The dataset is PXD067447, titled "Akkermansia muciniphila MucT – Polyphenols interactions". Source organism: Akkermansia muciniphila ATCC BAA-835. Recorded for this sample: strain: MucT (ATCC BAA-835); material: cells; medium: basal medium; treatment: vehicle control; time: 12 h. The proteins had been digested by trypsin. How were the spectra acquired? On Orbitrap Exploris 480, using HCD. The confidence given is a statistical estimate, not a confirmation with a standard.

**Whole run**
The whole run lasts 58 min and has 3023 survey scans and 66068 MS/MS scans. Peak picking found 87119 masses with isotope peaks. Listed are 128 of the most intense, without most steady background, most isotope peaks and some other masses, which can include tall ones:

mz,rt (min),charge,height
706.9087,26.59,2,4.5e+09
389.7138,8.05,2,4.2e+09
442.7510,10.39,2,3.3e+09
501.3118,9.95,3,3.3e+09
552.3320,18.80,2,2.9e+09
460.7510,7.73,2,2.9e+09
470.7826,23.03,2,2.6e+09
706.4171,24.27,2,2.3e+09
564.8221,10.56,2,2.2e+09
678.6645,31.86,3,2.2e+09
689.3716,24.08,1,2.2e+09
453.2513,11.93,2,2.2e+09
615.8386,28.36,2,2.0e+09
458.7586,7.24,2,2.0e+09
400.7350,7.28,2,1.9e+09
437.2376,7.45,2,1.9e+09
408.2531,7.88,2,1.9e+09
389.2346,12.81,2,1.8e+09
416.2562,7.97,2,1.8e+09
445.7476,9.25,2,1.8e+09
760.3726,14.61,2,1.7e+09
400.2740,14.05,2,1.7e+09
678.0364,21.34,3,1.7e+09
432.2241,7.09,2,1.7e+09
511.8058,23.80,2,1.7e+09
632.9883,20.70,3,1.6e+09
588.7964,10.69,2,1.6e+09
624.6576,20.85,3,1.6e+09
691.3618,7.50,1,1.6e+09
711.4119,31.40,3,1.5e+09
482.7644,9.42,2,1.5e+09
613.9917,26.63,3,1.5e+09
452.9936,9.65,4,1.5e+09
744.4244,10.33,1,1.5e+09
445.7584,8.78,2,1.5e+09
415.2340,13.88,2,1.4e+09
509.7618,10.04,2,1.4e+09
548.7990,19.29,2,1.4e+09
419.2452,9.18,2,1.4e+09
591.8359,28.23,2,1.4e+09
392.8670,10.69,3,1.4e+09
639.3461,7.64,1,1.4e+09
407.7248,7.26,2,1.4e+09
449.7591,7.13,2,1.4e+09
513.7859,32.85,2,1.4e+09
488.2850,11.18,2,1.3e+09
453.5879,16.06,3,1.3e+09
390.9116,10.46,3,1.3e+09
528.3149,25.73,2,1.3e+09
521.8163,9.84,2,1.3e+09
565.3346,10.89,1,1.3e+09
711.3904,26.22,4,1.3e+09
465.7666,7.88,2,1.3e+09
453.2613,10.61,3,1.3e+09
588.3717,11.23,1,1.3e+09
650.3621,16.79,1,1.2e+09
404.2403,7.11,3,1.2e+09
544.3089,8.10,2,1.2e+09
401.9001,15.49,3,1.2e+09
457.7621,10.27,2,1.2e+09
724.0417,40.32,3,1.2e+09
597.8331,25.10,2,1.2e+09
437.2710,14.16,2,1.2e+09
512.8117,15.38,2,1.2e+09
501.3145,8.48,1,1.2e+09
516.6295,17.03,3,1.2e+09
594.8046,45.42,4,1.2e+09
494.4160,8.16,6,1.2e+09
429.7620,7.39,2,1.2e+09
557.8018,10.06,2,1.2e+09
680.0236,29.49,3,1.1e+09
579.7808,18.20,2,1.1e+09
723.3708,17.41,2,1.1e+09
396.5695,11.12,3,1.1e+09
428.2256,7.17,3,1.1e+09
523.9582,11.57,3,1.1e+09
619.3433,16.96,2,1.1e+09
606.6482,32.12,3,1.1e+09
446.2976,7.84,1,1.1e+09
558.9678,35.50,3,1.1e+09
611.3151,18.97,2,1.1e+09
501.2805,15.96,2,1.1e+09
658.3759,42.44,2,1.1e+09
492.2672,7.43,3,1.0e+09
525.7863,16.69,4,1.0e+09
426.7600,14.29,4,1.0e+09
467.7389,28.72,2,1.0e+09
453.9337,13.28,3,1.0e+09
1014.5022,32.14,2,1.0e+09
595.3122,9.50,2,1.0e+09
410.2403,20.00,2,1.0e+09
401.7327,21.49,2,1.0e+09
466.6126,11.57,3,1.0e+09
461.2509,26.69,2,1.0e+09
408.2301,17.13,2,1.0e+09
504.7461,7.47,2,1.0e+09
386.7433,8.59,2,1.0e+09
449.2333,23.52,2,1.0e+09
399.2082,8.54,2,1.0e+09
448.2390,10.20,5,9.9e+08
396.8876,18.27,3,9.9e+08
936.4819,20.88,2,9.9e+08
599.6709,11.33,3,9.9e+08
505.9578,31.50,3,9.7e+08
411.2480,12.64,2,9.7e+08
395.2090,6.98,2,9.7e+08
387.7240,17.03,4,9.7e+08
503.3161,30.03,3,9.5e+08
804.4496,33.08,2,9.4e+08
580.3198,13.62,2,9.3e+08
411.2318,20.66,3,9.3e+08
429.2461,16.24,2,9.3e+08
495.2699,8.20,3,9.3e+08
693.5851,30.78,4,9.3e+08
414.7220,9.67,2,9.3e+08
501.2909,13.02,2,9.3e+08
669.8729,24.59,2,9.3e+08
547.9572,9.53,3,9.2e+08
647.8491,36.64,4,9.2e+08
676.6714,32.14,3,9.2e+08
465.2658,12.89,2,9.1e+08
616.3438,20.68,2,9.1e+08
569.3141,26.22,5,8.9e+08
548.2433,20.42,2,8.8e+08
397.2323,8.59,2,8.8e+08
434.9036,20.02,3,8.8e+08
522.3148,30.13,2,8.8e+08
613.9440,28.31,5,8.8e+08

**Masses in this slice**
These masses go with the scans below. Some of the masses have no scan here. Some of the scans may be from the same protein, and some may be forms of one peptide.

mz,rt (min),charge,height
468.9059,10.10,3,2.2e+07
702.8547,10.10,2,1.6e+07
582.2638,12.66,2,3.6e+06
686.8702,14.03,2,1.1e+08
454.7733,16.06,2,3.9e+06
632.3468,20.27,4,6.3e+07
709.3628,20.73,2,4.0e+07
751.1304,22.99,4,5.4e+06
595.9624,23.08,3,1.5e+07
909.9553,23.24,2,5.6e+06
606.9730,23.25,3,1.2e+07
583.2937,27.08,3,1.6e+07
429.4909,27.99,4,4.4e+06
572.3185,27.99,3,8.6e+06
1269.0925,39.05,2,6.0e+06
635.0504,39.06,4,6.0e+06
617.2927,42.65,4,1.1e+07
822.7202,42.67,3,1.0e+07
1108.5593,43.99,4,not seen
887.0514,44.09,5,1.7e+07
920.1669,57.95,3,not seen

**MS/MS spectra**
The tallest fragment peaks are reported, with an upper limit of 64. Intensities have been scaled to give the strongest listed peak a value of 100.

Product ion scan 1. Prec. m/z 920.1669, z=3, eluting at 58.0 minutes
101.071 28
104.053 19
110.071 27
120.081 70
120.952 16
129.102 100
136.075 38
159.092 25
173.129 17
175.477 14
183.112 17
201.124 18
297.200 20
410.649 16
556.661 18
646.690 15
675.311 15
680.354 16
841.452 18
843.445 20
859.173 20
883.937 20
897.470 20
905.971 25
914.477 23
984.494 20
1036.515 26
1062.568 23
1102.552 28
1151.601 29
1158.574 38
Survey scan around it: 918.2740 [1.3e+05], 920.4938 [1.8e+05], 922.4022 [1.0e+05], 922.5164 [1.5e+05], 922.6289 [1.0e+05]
Fragment ions: -
Candidate sequences: none found

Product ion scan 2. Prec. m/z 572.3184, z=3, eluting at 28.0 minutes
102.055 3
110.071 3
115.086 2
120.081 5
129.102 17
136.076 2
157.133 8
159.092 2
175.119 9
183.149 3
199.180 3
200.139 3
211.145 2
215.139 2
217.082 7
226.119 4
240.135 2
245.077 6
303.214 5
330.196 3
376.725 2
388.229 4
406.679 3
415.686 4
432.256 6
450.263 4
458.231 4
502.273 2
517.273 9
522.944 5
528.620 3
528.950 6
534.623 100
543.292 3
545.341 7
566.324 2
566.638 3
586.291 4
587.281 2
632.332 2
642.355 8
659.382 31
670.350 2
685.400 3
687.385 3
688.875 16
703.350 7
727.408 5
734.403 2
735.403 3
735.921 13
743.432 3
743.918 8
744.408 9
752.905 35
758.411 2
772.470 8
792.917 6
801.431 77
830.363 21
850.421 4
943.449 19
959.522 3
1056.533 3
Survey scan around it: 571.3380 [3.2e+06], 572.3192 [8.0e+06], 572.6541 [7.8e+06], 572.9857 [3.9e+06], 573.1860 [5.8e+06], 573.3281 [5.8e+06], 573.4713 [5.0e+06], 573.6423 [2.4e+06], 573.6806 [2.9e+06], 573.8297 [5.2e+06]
Fragment ions: 175.119 y1 +R; 388.229 y3 +NV; 517.273 y4 +E; 703.350 y5 +W; 850.421 y6 +F; 632.332 y9++ +RKE; 688.875 y10++ +L; 752.905 y11++ +Q; 502.273 y11+++; 801.431 y12++ +P; 534.623 y12+++; 211.145 b2 +IP; 792.917 y12-NH3++; 183.149 a2; 566.638 p-NH3+++; 102.055 immonium E; 120.081 immonium F; 159.092 immonium W
Candidate sequences: {"IPQLRKEFWENVR": "very high, 99%"}
From: succinate dehydrogenase (Amuc_0985, B2UQS9)

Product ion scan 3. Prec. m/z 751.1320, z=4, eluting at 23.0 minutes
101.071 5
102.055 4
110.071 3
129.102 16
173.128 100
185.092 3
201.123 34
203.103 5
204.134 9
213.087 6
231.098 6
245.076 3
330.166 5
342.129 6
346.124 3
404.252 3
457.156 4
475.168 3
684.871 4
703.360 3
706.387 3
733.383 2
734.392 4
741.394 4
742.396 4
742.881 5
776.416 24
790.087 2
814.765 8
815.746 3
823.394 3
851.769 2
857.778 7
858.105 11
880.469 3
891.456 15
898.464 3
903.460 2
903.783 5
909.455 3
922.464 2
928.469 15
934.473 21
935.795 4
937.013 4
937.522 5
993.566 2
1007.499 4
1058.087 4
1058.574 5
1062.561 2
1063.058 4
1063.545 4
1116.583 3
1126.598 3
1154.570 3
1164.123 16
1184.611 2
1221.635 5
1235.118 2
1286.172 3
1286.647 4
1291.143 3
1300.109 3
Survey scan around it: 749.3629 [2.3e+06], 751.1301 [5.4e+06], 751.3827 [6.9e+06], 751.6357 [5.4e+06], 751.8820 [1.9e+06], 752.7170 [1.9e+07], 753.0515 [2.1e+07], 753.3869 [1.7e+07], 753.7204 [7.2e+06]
Fragment ions: 204.134 y2 +KG; 404.252 y4 +SL; 741.394 y7 +AHE; 1007.499 y9 +HE; 1154.570 y10 +F; 880.469 y15++; 937.013 y16++ +I; 993.566 y17++ +I; 1058.087 y18++ +E; 1164.123 y20++ +PD; 776.416 y20+++; 1221.635 y21++ +D; 814.765 y21+++; 1286.172 y22++ +E; 857.778 y22+++; 891.456 y23+++ +T; 934.473 y24+++ +E; 201.123 b2 +TV; 330.166 b3 +E; 1235.118 b21++; 1291.143 b22-NH3++; 173.128 a2; 185.092 int DP-CO; 203.103 int ET-CO; 213.087 int DP; 231.098 int ET; 245.076 int ED; 342.129 int EDP; 346.124 int TED; 457.156 int EDPD; 475.168 int ETED; 102.055 immonium E; 110.071 immonium H; 937.522 y16++ iso1
Candidate sequences: {"TVETEDPDEIIARKHLFHEAHESLKG": "very high, 99%"}
From: Transporter, hydrophobe/amphiphile efflux-1 (HAE1) family (Amuc_2042, B2UP81)

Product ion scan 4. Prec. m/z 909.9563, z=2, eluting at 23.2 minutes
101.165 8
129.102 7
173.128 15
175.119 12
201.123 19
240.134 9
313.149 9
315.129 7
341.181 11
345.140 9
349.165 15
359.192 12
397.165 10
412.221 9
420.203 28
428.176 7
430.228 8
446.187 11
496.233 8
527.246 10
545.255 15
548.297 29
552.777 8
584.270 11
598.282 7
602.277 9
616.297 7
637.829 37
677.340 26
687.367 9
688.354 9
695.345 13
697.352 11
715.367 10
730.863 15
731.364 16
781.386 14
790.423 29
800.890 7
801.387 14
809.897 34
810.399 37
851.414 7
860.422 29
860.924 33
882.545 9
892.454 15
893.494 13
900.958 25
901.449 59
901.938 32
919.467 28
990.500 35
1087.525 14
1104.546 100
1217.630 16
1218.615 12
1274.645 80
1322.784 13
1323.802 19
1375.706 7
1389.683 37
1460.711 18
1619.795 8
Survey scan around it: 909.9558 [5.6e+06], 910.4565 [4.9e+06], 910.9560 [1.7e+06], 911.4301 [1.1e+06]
Fragment ions: 175.119 y1 +R; 349.165 y2 +C(pam); 420.203 y3 +A; 548.297 y4 +K; 677.340 y5 +E; 790.423 y6 +L; 919.467 y7 +E; 990.500 y8 +A; 1104.546 y9 +N; 552.777 y9++; 1217.630 y10 +I; 1274.645 y11 +G; 637.829 y11++; 1389.683 y12 +D; 695.345 y12++; 1460.711 y13 +A; 730.863 y13++; 781.386 y14++ +T; 809.897 y15++ +G; 860.422 y16++ +T; 201.123 b2 +VT; 359.192 b4 +GT; 430.228 b5 +A; 545.255 b6 +D; 602.277 b7 +G; 715.367 b8 +I; 1087.525 y9-NH3; 800.890 y15-H2O++; 801.387 y15-NH3++; 851.414 y16-H2O++; 240.134 b3-H2O; 341.181 b4-H2O; 412.221 b5-H2O; 527.246 b6-H2O; 584.270 b7-H2O; 697.352 b8-H2O; 173.128 a2; 687.367 a8; 901.449 p-NH3++; 315.129 int NAE; 345.140 int GTAD; 731.364 y13++ iso1; 810.399 y15++ iso1; 860.924 y16++ iso1
Candidate sequences: {"VTGTADGINAELEKAC(pam)R": "high, 90%"}
From: succinate dehydrogenase (Amuc_0985, B2UQS9)

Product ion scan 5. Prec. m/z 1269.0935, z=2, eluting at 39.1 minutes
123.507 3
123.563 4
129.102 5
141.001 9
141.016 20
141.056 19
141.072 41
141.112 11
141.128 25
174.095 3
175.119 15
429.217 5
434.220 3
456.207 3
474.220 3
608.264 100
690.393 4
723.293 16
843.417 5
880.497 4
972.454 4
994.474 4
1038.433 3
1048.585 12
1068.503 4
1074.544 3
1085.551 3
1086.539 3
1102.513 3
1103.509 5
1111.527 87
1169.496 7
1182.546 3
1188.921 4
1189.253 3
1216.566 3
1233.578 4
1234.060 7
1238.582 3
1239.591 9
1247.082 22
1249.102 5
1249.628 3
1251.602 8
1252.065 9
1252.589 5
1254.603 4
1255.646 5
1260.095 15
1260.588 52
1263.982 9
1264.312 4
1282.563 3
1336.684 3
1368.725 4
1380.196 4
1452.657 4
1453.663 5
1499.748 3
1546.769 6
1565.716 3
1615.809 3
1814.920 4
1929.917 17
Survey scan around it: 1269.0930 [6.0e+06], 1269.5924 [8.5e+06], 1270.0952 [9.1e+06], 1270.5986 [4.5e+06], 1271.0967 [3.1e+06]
Fragment ions: 175.119 y1 +R; 434.220 y4 +GMA; 608.264 y5 +C(pam); 723.293 y6 +D; 1038.433 y8 +WE; 1282.563 y10 +IM; 1452.657 y12 +GL; 1565.716 y13 +L; 994.474 y16++ +HRE; 1111.527 y18++ +SF; 843.417 b7; 972.454 b8 +E; 1085.551 b9 +L; 1255.646 b11 +GL; 1368.725 b12 +I; 1499.748 b13 +M; 1814.920 b15 +WE; 1929.917 b16 +D; 1102.513 y18-H2O++; 1068.503 b9-NH3; 1260.095 p-H2O++; 1260.588 p-NH3++; 1453.663 y12 iso1
Candidate sequences: {"TVDSFHRELGLIMWEDC(pam)GMAR": "high, 90%"}
From: succinate dehydrogenase (Amuc_0985, B2UQS9)

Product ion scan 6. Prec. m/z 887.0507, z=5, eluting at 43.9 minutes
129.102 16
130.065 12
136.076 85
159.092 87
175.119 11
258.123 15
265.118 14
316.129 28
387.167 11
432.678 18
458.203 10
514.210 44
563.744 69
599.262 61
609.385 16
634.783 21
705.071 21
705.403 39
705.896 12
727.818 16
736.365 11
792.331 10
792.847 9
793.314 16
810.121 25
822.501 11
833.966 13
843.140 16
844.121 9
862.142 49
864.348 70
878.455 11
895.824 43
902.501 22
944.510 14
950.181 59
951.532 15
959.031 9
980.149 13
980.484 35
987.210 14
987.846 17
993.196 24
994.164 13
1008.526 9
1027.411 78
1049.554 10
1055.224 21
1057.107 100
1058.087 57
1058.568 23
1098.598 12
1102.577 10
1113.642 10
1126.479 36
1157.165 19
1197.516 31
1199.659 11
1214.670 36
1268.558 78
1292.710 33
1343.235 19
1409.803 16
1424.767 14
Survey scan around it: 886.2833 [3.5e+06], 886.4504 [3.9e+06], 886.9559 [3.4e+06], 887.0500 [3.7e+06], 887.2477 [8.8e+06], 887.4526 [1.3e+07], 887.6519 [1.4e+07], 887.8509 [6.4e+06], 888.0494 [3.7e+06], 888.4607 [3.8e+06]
Fragment ions: 175.119 y1 +R; 609.385 y5; 822.501 y7 +NV; 951.532 y8 +E; 1098.598 y9 +F; 1199.659 y10 +T; 1409.803 y12 +PL; 705.403 y12++; 833.966 y14++ +KE; 902.501 y15++ +H; 959.031 y16++ +L; 1057.107 y18++ +PV; 705.071 y18+++; 1113.642 y19++ +L; 1157.165 y20++ +S; 1214.670 y21++ +D; 810.121 y21+++; 843.140 y22+++ +V; 1292.710 y23++ +G; 862.142 y23+++; 1343.235 y24++ +T; 895.824 y24+++; 1424.767 y25++ +Y; 950.181 y25+++; 993.196 y26+++ +E; 1055.224 y27+++ +W; 1102.577 y29+++ +AA; 793.314 b6; 864.348 b7 +A; 432.678 b7++; 1027.411 b8 +Y; 514.210 b8++; 1126.479 b9 +V; 563.744 b9++; 1197.516 b10 +A; 599.262 b10++; 1268.558 b11 +A; 634.783 b11++; 727.818 b12++ +W; 792.331 b13++ +E; 258.123 int AW; 265.118 int YT; 316.129 int WE; 387.167 int AWE; 458.203 int AAWE; 136.076 immonium Y; 159.092 immonium W
Candidate sequences: {"RNDDEYAYVAAWEYTGVDSLPVLHKEPLTFENVHLAIR": "very high, 99%"}
From: succinate dehydrogenase (Amuc_0985, B2UQS9)

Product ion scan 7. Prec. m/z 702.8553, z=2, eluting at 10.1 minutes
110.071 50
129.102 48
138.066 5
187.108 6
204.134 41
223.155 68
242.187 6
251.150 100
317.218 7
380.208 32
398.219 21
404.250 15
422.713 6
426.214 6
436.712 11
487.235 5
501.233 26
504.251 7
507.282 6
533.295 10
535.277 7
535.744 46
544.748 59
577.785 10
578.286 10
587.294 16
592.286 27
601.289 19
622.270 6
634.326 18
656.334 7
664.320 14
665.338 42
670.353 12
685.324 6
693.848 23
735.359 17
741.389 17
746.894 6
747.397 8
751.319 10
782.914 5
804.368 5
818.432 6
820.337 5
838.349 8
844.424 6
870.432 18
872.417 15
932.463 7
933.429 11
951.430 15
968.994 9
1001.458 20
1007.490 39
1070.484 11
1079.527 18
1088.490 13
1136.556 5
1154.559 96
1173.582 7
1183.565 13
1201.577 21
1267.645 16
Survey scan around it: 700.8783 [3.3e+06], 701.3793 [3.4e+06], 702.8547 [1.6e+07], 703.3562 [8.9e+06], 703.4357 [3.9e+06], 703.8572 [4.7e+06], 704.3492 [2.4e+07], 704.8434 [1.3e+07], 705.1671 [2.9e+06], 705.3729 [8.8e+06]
Relative to scan 3, the neutral mass is about 1596.80 Da lighter. The peaks in common include scan 3's y2, y4, y7, y9 and y10. Moved by the same mass, divided by the ion's charge: scan 3's b21++ to 436.712 (b7++ here).
Fragment ions: 204.134 y2 +KG; 317.218 y3 +L; 404.250 y4 +S; 533.295 y5 +E; 670.353 y6 +H; 741.389 y7 +A; 870.432 y8 +E; 1007.490 y9 +H; 504.251 y9++; 1154.559 y10 +F; 577.785 y10++; 1267.645 y11 +L; 634.326 y11++; 251.150 b2 +HL; 398.219 b3 +F; 535.277 b4 +H; 664.320 b5 +E; 735.359 b6 +A; 872.417 b7 +H; 436.712 b7++; 1001.458 b8 +E; 501.233 b8++; 1088.490 b9 +S; 544.748 b9++; 1201.577 b10 +L; 601.289 b10++; 665.338 b11++ +K; 187.108 y2-NH3; 1136.556 y10-H2O; 380.208 b3-H2O; 1070.484 b9-H2O; 535.744 b9-H2O++; 1183.565 b10-H2O; 592.286 b10-H2O++; 656.334 b11-H2O++; 223.155 a2; 507.282 a4; 844.424 a7; 1173.582 a10; 693.848 p-H2O++; 242.187 int LK; 110.071 immonium H; 578.286 y10++ iso1
Candidate sequences: {"HLFHEAHESLKG": "very high, 99%"}
From: Transporter, hydrophobe/amphiphile efflux-1 (HAE1) family (Amuc_2042, B2UP81)

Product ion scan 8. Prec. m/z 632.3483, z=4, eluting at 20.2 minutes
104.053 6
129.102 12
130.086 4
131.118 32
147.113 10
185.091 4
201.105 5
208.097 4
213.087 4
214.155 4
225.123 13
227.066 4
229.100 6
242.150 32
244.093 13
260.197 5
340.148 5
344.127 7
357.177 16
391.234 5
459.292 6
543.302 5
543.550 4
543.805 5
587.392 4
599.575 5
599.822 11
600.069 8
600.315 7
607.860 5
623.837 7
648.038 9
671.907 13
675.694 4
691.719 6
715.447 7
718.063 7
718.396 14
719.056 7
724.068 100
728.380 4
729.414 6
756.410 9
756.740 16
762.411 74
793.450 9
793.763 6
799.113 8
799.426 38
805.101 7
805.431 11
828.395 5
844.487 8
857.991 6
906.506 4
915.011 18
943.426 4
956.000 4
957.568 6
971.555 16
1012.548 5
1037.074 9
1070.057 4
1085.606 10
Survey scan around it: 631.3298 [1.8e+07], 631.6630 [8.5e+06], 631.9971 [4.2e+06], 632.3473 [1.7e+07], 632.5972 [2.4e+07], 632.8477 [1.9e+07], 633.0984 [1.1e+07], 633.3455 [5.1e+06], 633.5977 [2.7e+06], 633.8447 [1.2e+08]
Fragment ions: -
Candidate sequences: no reliable match

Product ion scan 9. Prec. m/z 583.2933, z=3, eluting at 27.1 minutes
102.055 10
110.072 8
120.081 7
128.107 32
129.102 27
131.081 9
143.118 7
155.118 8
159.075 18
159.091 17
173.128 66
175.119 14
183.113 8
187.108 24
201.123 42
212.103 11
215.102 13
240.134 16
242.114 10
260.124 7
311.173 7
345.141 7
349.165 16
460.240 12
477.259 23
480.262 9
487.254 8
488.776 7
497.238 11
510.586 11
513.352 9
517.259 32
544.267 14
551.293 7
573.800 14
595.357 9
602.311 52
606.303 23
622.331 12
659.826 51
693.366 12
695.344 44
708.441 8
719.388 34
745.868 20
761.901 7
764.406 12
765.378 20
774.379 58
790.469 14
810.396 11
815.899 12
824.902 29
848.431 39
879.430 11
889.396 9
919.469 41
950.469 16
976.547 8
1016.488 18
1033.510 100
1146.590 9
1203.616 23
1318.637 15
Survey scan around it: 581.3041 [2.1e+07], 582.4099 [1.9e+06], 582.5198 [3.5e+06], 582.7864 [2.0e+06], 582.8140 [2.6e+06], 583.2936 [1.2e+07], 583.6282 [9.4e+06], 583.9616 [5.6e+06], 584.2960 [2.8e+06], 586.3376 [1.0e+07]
Compared with scan 4, the neutral mass is about 71.04 Da lighter. The peaks in common include scan 4's b2 and y1. Moved by the same mass: scan 4's y3 to 349.165, y4 to 477.259, y5 to 606.303, y6 to 719.388, y7 to 848.431.
Fragment ions: 175.119 y1 +R; 349.165 y3 +AC; 477.259 y4 +K; 606.303 y5 +E; 719.388 y6 +L; 848.431 y7 +E; 919.469 y8 +A; 460.240 y8++; 1033.510 y9 +N; 517.259 y9++; 1146.590 y10 +I; 573.800 y10++; 1203.616 y11 +G; 602.311 y11++; 1318.637 y12 +D; 659.826 y12++; 695.344 y13++ +A; 745.868 y14++ +T; 774.379 y15++ +G; 824.902 y16++ +T; 201.123 b2 +VT; 1016.488 y9-NH3; 765.378 y15-H2O++; 815.899 y16-H2O++; 183.113 b2-H2O; 240.134 b3-H2O; 173.128 a2; 131.081 int TG-CO; 159.075 int TG; 242.114 int TGT-H2O; 260.124 int TGT; 345.141 int GTAD; 102.055 immonium E
Candidate sequences: {"VTGTADGINAELEKACR": "very high, 99%"}
From: succinate dehydrogenase (Amuc_0985, B2UQS9)

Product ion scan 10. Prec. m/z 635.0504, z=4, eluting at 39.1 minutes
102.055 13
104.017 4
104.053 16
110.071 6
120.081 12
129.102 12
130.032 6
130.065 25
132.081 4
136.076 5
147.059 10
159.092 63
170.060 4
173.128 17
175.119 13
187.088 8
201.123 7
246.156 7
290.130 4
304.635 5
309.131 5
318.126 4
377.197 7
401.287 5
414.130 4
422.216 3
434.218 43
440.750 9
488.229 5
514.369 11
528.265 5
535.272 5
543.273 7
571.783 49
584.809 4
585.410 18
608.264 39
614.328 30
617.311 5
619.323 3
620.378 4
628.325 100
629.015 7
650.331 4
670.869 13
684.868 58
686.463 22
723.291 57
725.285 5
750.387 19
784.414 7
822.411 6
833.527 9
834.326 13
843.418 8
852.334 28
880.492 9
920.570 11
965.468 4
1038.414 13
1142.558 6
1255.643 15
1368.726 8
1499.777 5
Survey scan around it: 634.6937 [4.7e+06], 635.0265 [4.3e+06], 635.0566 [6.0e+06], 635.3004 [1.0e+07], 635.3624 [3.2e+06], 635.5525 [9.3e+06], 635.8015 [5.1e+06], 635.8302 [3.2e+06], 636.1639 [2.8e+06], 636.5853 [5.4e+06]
The same neutral mass as scan 5, in a different charge state and at about the same time. Recurring here: that scan's b11, b12, b13, y1, y4, y5, y6 and y8.
Fragment ions: 175.119 y1 +R; 246.156 y2 +A; 377.197 y3 +M; 434.218 y4 +G; 608.264 y5 +C(pam); 304.635 y5++; 723.291 y6 +D; 852.334 y7 +E; 1038.414 y8 +W; 201.123 b2 +TV; 843.418 b7; 543.273 b9++ +EL; 1142.558 b10 +G; 571.783 b10++; 1255.643 b11 +L; 628.325 b11++; 1368.726 b12 +I; 684.868 b12++; 1499.777 b13 +M; 750.387 b13++; 965.468 b16++ +WED; 834.326 y7-H2O; 619.323 b11-H2O++; 173.128 a2; 290.130 int MW-CO; 318.126 int MW; 528.265 int SFHR; 102.055 immonium E; 104.053 immonium M; 110.071 immonium H; 120.081 immonium F; 159.092 immonium W
Candidate sequences: {"TVDSFHRELGLIMWEDC(pam)GMAR": "high, 90%"}
From: succinate dehydrogenase (Amuc_0985, B2UQS9)

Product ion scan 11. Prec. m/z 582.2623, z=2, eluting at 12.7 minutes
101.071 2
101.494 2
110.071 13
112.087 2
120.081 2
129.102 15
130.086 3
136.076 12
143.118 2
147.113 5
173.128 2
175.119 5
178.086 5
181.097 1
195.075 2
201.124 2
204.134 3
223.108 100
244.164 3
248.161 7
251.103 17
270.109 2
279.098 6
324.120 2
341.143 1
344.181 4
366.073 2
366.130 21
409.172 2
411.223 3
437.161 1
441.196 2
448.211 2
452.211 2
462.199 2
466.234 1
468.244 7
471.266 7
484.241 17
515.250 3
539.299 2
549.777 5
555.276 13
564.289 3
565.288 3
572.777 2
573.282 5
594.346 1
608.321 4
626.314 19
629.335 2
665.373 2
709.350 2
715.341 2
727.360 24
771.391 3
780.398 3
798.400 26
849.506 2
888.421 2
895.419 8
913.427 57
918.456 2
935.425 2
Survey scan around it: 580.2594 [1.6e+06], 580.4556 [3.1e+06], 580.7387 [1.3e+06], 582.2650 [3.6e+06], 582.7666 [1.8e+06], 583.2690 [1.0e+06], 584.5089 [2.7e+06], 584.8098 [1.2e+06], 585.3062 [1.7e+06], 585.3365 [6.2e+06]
Fragment ions: 147.113 y1 +K; 248.161 y2 +T; 411.223 y3 +Y; 468.244 y4 +G; 555.276 y5 +S; 626.314 y6 +A; 727.360 y7 +T; 798.400 y8 +A; 913.427 y9 +D; 251.103 b2 +SY; 366.130 b3 +D; 437.161 b4 +A; 129.102 y1-H2O; 130.086 y1-NH3; 709.350 y7-H2O; 895.419 y9-H2O; 448.211 y9-H2O++; 223.108 a2; 409.172 a4; 279.098 int YD; 136.076 immonium Y
Candidate sequences: {"SYDATASGYTK": "high, 90%"}
From: Transporter, hydrophobe/amphiphile efflux-1 (HAE1) family (Amuc_2042, B2UP81)

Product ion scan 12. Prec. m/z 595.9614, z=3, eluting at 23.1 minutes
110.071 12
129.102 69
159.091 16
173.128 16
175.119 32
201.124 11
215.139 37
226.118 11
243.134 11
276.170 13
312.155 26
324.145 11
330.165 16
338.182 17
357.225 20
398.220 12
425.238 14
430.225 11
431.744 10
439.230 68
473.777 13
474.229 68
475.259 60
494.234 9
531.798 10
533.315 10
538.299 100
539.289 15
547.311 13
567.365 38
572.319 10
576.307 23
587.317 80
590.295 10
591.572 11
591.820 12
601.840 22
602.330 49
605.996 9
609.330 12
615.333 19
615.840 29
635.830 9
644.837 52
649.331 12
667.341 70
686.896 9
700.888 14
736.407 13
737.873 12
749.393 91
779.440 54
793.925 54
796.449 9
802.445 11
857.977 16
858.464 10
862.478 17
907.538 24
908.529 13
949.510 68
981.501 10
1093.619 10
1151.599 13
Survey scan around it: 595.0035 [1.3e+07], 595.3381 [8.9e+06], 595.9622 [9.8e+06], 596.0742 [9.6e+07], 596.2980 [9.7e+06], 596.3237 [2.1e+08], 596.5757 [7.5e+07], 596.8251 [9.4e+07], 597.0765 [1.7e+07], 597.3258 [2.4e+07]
Fragment ions: -
Candidate sequences: unidentified
Some peaks fit a peptide that may have been co-isolated: SLRPLPDKWHGLADKEVTYR [z=4] - 175.119 y1; 201.124 b2; 338.182 y2; 357.225 b3; 439.230 y3; 538.299 y4; 567.365 b5; 667.341 y5; 779.440 b7; 907.538 b8; 981.501 y8; 1093.619 b9; 1151.599 y10

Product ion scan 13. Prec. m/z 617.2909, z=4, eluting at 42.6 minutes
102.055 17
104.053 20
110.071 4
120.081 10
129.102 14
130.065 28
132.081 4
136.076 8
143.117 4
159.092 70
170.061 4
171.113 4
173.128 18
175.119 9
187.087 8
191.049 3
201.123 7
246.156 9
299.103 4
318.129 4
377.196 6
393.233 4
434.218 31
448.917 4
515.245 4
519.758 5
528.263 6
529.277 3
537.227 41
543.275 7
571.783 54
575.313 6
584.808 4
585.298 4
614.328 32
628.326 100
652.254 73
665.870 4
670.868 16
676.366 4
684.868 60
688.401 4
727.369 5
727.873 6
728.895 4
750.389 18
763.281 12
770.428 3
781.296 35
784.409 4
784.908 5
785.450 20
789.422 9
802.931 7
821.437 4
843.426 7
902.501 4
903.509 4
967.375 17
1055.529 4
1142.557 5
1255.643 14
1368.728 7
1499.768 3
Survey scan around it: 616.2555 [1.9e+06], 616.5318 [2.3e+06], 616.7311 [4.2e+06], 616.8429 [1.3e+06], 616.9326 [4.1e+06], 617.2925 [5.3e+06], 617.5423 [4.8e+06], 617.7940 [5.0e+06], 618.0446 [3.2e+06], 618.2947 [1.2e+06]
Against scan 5, the neutral mass is about 71.04 Da lighter. Shared peaks include that scan's b11, b12, b13, y1 and y4. Shifted by that mass: that scan's y5 to 537.227, y6 to 652.254, y8 to 967.375.
Fragment ions: 175.119 y1 +R; 246.156 y2 +A; 377.196 y3 +M; 434.218 y4 +G; 537.227 y5 +C; 652.254 y6 +D; 781.296 y7 +E; 967.375 y8 +W; 201.123 b2 +TV; 543.275 b9++; 1142.557 b10 +G; 571.783 b10++; 1255.643 b11 +L; 628.326 b11++; 1368.728 b12 +I; 684.868 b12++; 1499.768 b13 +M; 750.389 b13++; 763.281 y7-H2O; 173.128 a2; 143.117 int LG-CO; 171.113 int LG; 318.129 int MW; 102.055 immonium E; 104.053 immonium M; 110.071 immonium H; 120.081 immonium F; 159.092 immonium W
Candidate sequences: {"TVDSFHRELGLIMWEDCGMAR": "very high, 99%"}
From: succinate dehydrogenase (Amuc_0985, B2UQS9)

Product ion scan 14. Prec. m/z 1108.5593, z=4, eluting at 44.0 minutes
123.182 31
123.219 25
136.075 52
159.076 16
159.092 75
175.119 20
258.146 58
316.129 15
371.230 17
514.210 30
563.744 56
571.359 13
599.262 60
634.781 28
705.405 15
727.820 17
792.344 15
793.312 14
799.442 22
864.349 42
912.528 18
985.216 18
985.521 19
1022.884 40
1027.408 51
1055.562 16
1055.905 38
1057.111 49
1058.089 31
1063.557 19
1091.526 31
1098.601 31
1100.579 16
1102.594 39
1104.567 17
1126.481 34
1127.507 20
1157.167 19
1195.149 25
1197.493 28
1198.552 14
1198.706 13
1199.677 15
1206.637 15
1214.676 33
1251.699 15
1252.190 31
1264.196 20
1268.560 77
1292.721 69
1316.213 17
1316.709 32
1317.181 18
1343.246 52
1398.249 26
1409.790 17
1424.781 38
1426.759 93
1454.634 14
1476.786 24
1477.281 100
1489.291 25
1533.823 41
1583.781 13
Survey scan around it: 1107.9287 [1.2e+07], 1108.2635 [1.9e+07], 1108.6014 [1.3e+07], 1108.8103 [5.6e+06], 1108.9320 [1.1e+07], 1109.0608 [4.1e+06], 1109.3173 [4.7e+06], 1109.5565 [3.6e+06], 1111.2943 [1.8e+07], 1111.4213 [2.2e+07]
Same neutral mass as scan 6, in a different charge state and at about the same time. Recurring here: scan 6's y12++, y18++, y20++, y21++, y23++, y24++, y25++ and y29+++.
Fragment ions: 175.119 y1 +R; 1098.601 y9; 1409.790 y12 +PLT; 705.405 y12++; 1057.111 y18++; 1157.167 y20++ +SL; 1214.676 y21++ +D; 1264.196 y22++ +V; 1292.721 y23++ +G; 1343.246 y24++ +T; 1424.781 y25++ +Y; 1489.291 y26++ +E; 1102.594 y29+++ +AAW; 793.312 b6; 864.349 b7 +A; 1027.408 b8 +Y; 514.210 b8++; 1126.481 b9 +V; 563.744 b9++; 599.262 b10++ +A; 1268.560 b11 +A; 634.781 b11++; 1454.634 b12 +W; 727.820 b12++; 792.344 b13++ +E; 159.076 int TG; 258.146 int KE; 316.129 int WE; 136.075 immonium Y; 159.092 immonium W
Candidate sequences: {"RNDDEYAYVAAWEYTGVDSLPVLHKEPLTFENVHLAIR": "high, 90%"}
From: succinate dehydrogenase (Amuc_0985, B2UQS9)

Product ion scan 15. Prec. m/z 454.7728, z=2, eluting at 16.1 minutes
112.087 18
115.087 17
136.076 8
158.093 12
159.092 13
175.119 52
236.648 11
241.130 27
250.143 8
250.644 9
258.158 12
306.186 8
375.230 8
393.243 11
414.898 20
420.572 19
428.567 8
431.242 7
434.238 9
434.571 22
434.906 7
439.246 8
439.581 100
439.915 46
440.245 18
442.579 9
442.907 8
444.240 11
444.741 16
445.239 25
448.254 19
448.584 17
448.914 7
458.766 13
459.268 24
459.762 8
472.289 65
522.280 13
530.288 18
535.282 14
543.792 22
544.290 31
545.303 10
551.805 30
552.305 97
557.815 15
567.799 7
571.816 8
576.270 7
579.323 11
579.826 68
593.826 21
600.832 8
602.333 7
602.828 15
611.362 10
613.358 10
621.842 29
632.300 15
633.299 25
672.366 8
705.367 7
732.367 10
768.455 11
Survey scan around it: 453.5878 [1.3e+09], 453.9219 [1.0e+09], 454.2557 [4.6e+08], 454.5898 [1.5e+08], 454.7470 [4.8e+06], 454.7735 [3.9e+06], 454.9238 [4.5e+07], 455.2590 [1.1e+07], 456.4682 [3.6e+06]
Fragment ions: -
Candidate sequences: no peptide assigned

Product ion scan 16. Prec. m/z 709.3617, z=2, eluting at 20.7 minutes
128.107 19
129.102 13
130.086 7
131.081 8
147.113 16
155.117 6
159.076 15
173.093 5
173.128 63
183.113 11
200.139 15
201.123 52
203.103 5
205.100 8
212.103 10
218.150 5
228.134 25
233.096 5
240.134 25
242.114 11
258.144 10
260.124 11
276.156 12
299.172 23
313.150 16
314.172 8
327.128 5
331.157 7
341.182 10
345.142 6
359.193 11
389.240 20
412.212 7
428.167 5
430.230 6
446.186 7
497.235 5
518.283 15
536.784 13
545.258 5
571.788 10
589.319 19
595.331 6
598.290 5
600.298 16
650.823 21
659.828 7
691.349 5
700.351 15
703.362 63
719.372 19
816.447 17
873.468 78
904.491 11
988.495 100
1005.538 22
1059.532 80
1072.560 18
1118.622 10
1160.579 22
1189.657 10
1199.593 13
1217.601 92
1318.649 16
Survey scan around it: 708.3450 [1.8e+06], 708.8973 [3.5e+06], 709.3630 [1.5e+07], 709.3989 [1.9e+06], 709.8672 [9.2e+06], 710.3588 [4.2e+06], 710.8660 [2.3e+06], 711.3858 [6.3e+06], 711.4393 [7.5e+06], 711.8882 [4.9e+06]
Against scan 9, the neutral mass is about 330.15 Da lighter. The peaks in common include that scan's b2. Moved by the same mass: that scan's y4 to 147.113 (y1 here), y5 to 276.156 (y2 here), y6 to 389.240 (y3 here), y7 to 518.283 (y4 here), y8 to 589.319 (y5 here).
Fragment ions: 147.113 y1 +K; 276.156 y2 +E; 389.240 y3 +L; 518.283 y4 +E; 589.319 y5 +A; 703.362 y6 +N; 816.447 y7 +I; 873.468 y8 +G; 988.495 y9 +D; 1059.532 y10 +A; 1160.579 y11 +T; 1217.601 y12 +G; 1318.649 y13 +T; 659.828 y13++; 201.123 b2 +VT; 258.144 b3 +G; 359.193 b4 +T; 430.230 b5 +A; 545.258 b6 +D; 129.102 y1-H2O; 130.086 y1-NH3; 571.788 y11-H2O++; 1199.593 y12-H2O; 600.298 y12-H2O++; 650.823 y13-H2O++; 183.113 b2-H2O; 240.134 b3-H2O; 341.182 b4-H2O; 173.128 a2; 700.351 p-H2O++; 131.081 int TG-CO; 159.076 int TG; 173.093 int TA; 242.114 int TGT-H2O; 260.124 int TGT; 314.172 int AEL; 345.142 int GTAD
Candidate sequences: {"VTGTADGINAELEK": "very high, 99%"}
From: succinate dehydrogenase (Amuc_0985, B2UQS9)
Probably co-isolated: NLAITGKPEFQAK [z=2] - 218.150 y2; 228.134 b2; 299.172 b3; 719.372 y6; 904.491 y8; 1005.538 y9; 1118.622 y10; 1189.657 y11

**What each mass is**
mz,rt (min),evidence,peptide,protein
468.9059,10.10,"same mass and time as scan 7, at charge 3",HLFHEAHESLKG,"Transporter, hydrophobe/amphiphile efflux-1 (HAE1) family (B2UP81)"
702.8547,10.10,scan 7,HLFHEAHESLKG,"Transporter, hydrophobe/amphiphile efflux-1 (HAE1) family (B2UP81)"
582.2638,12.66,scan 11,SYDATASGYTK,"Transporter, hydrophobe/amphiphile efflux-1 (HAE1) family (B2UP81)"
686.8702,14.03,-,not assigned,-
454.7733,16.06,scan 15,not assigned,-
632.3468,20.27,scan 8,not assigned,-
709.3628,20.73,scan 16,VTGTADGINAELEK,succinate dehydrogenase (B2UQS9)
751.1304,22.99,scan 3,TVETEDPDEIIARKHLFHEAHESLKG,"Transporter, hydrophobe/amphiphile efflux-1 (HAE1) family (B2UP81)"
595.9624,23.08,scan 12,not assigned,-
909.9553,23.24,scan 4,VTGTADGINAELEKAC(pam)R,succinate dehydrogenase (B2UQS9)
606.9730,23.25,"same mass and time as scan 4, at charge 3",VTGTADGINAELEKAC(pam)R,succinate dehydrogenase (B2UQS9)
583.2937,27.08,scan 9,VTGTADGINAELEKACR,succinate dehydrogenase (B2UQS9)
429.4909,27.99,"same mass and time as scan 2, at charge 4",IPQLRKEFWENVR,succinate dehydrogenase (B2UQS9)
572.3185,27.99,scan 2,IPQLRKEFWENVR,succinate dehydrogenase (B2UQS9)
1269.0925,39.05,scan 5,TVDSFHRELGLIMWEDC(pam)GMAR,succinate dehydrogenase (B2UQS9)
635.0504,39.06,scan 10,TVDSFHRELGLIMWEDC(pam)GMAR,succinate dehydrogenase (B2UQS9)
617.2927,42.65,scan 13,TVDSFHRELGLIMWEDCGMAR,succinate dehydrogenase (B2UQS9)
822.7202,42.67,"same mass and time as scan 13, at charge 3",TVDSFHRELGLIMWEDCGMAR,succinate dehydrogenase (B2UQS9)
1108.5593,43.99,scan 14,RNDDEYAYVAAWEYTGVDSLPVLHKEPLTFENVHLAIR,succinate dehydrogenase (B2UQS9)
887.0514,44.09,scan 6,RNDDEYAYVAAWEYTGVDSLPVLHKEPLTFENVHLAIR,succinate dehydrogenase (B2UQS9)
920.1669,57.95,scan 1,not assigned,-

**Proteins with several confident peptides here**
- Scans 2, 4, 5, 6, 9, 10, 13, 14 and 16: 5 peptides of succinate dehydrogenase (Amuc_0985, B2UQS9). These scans cover residues 512-532, 544-573 and 612-649 of its 652 residues.
- Scans 3, 7 and 11: 3 peptides of Transporter, hydrophobe/amphiphile efflux-1 (HAE1) family (Amuc_2042, B2UP81). These scans cover residues 517-527 and 1046-1071 of its 1071 residues.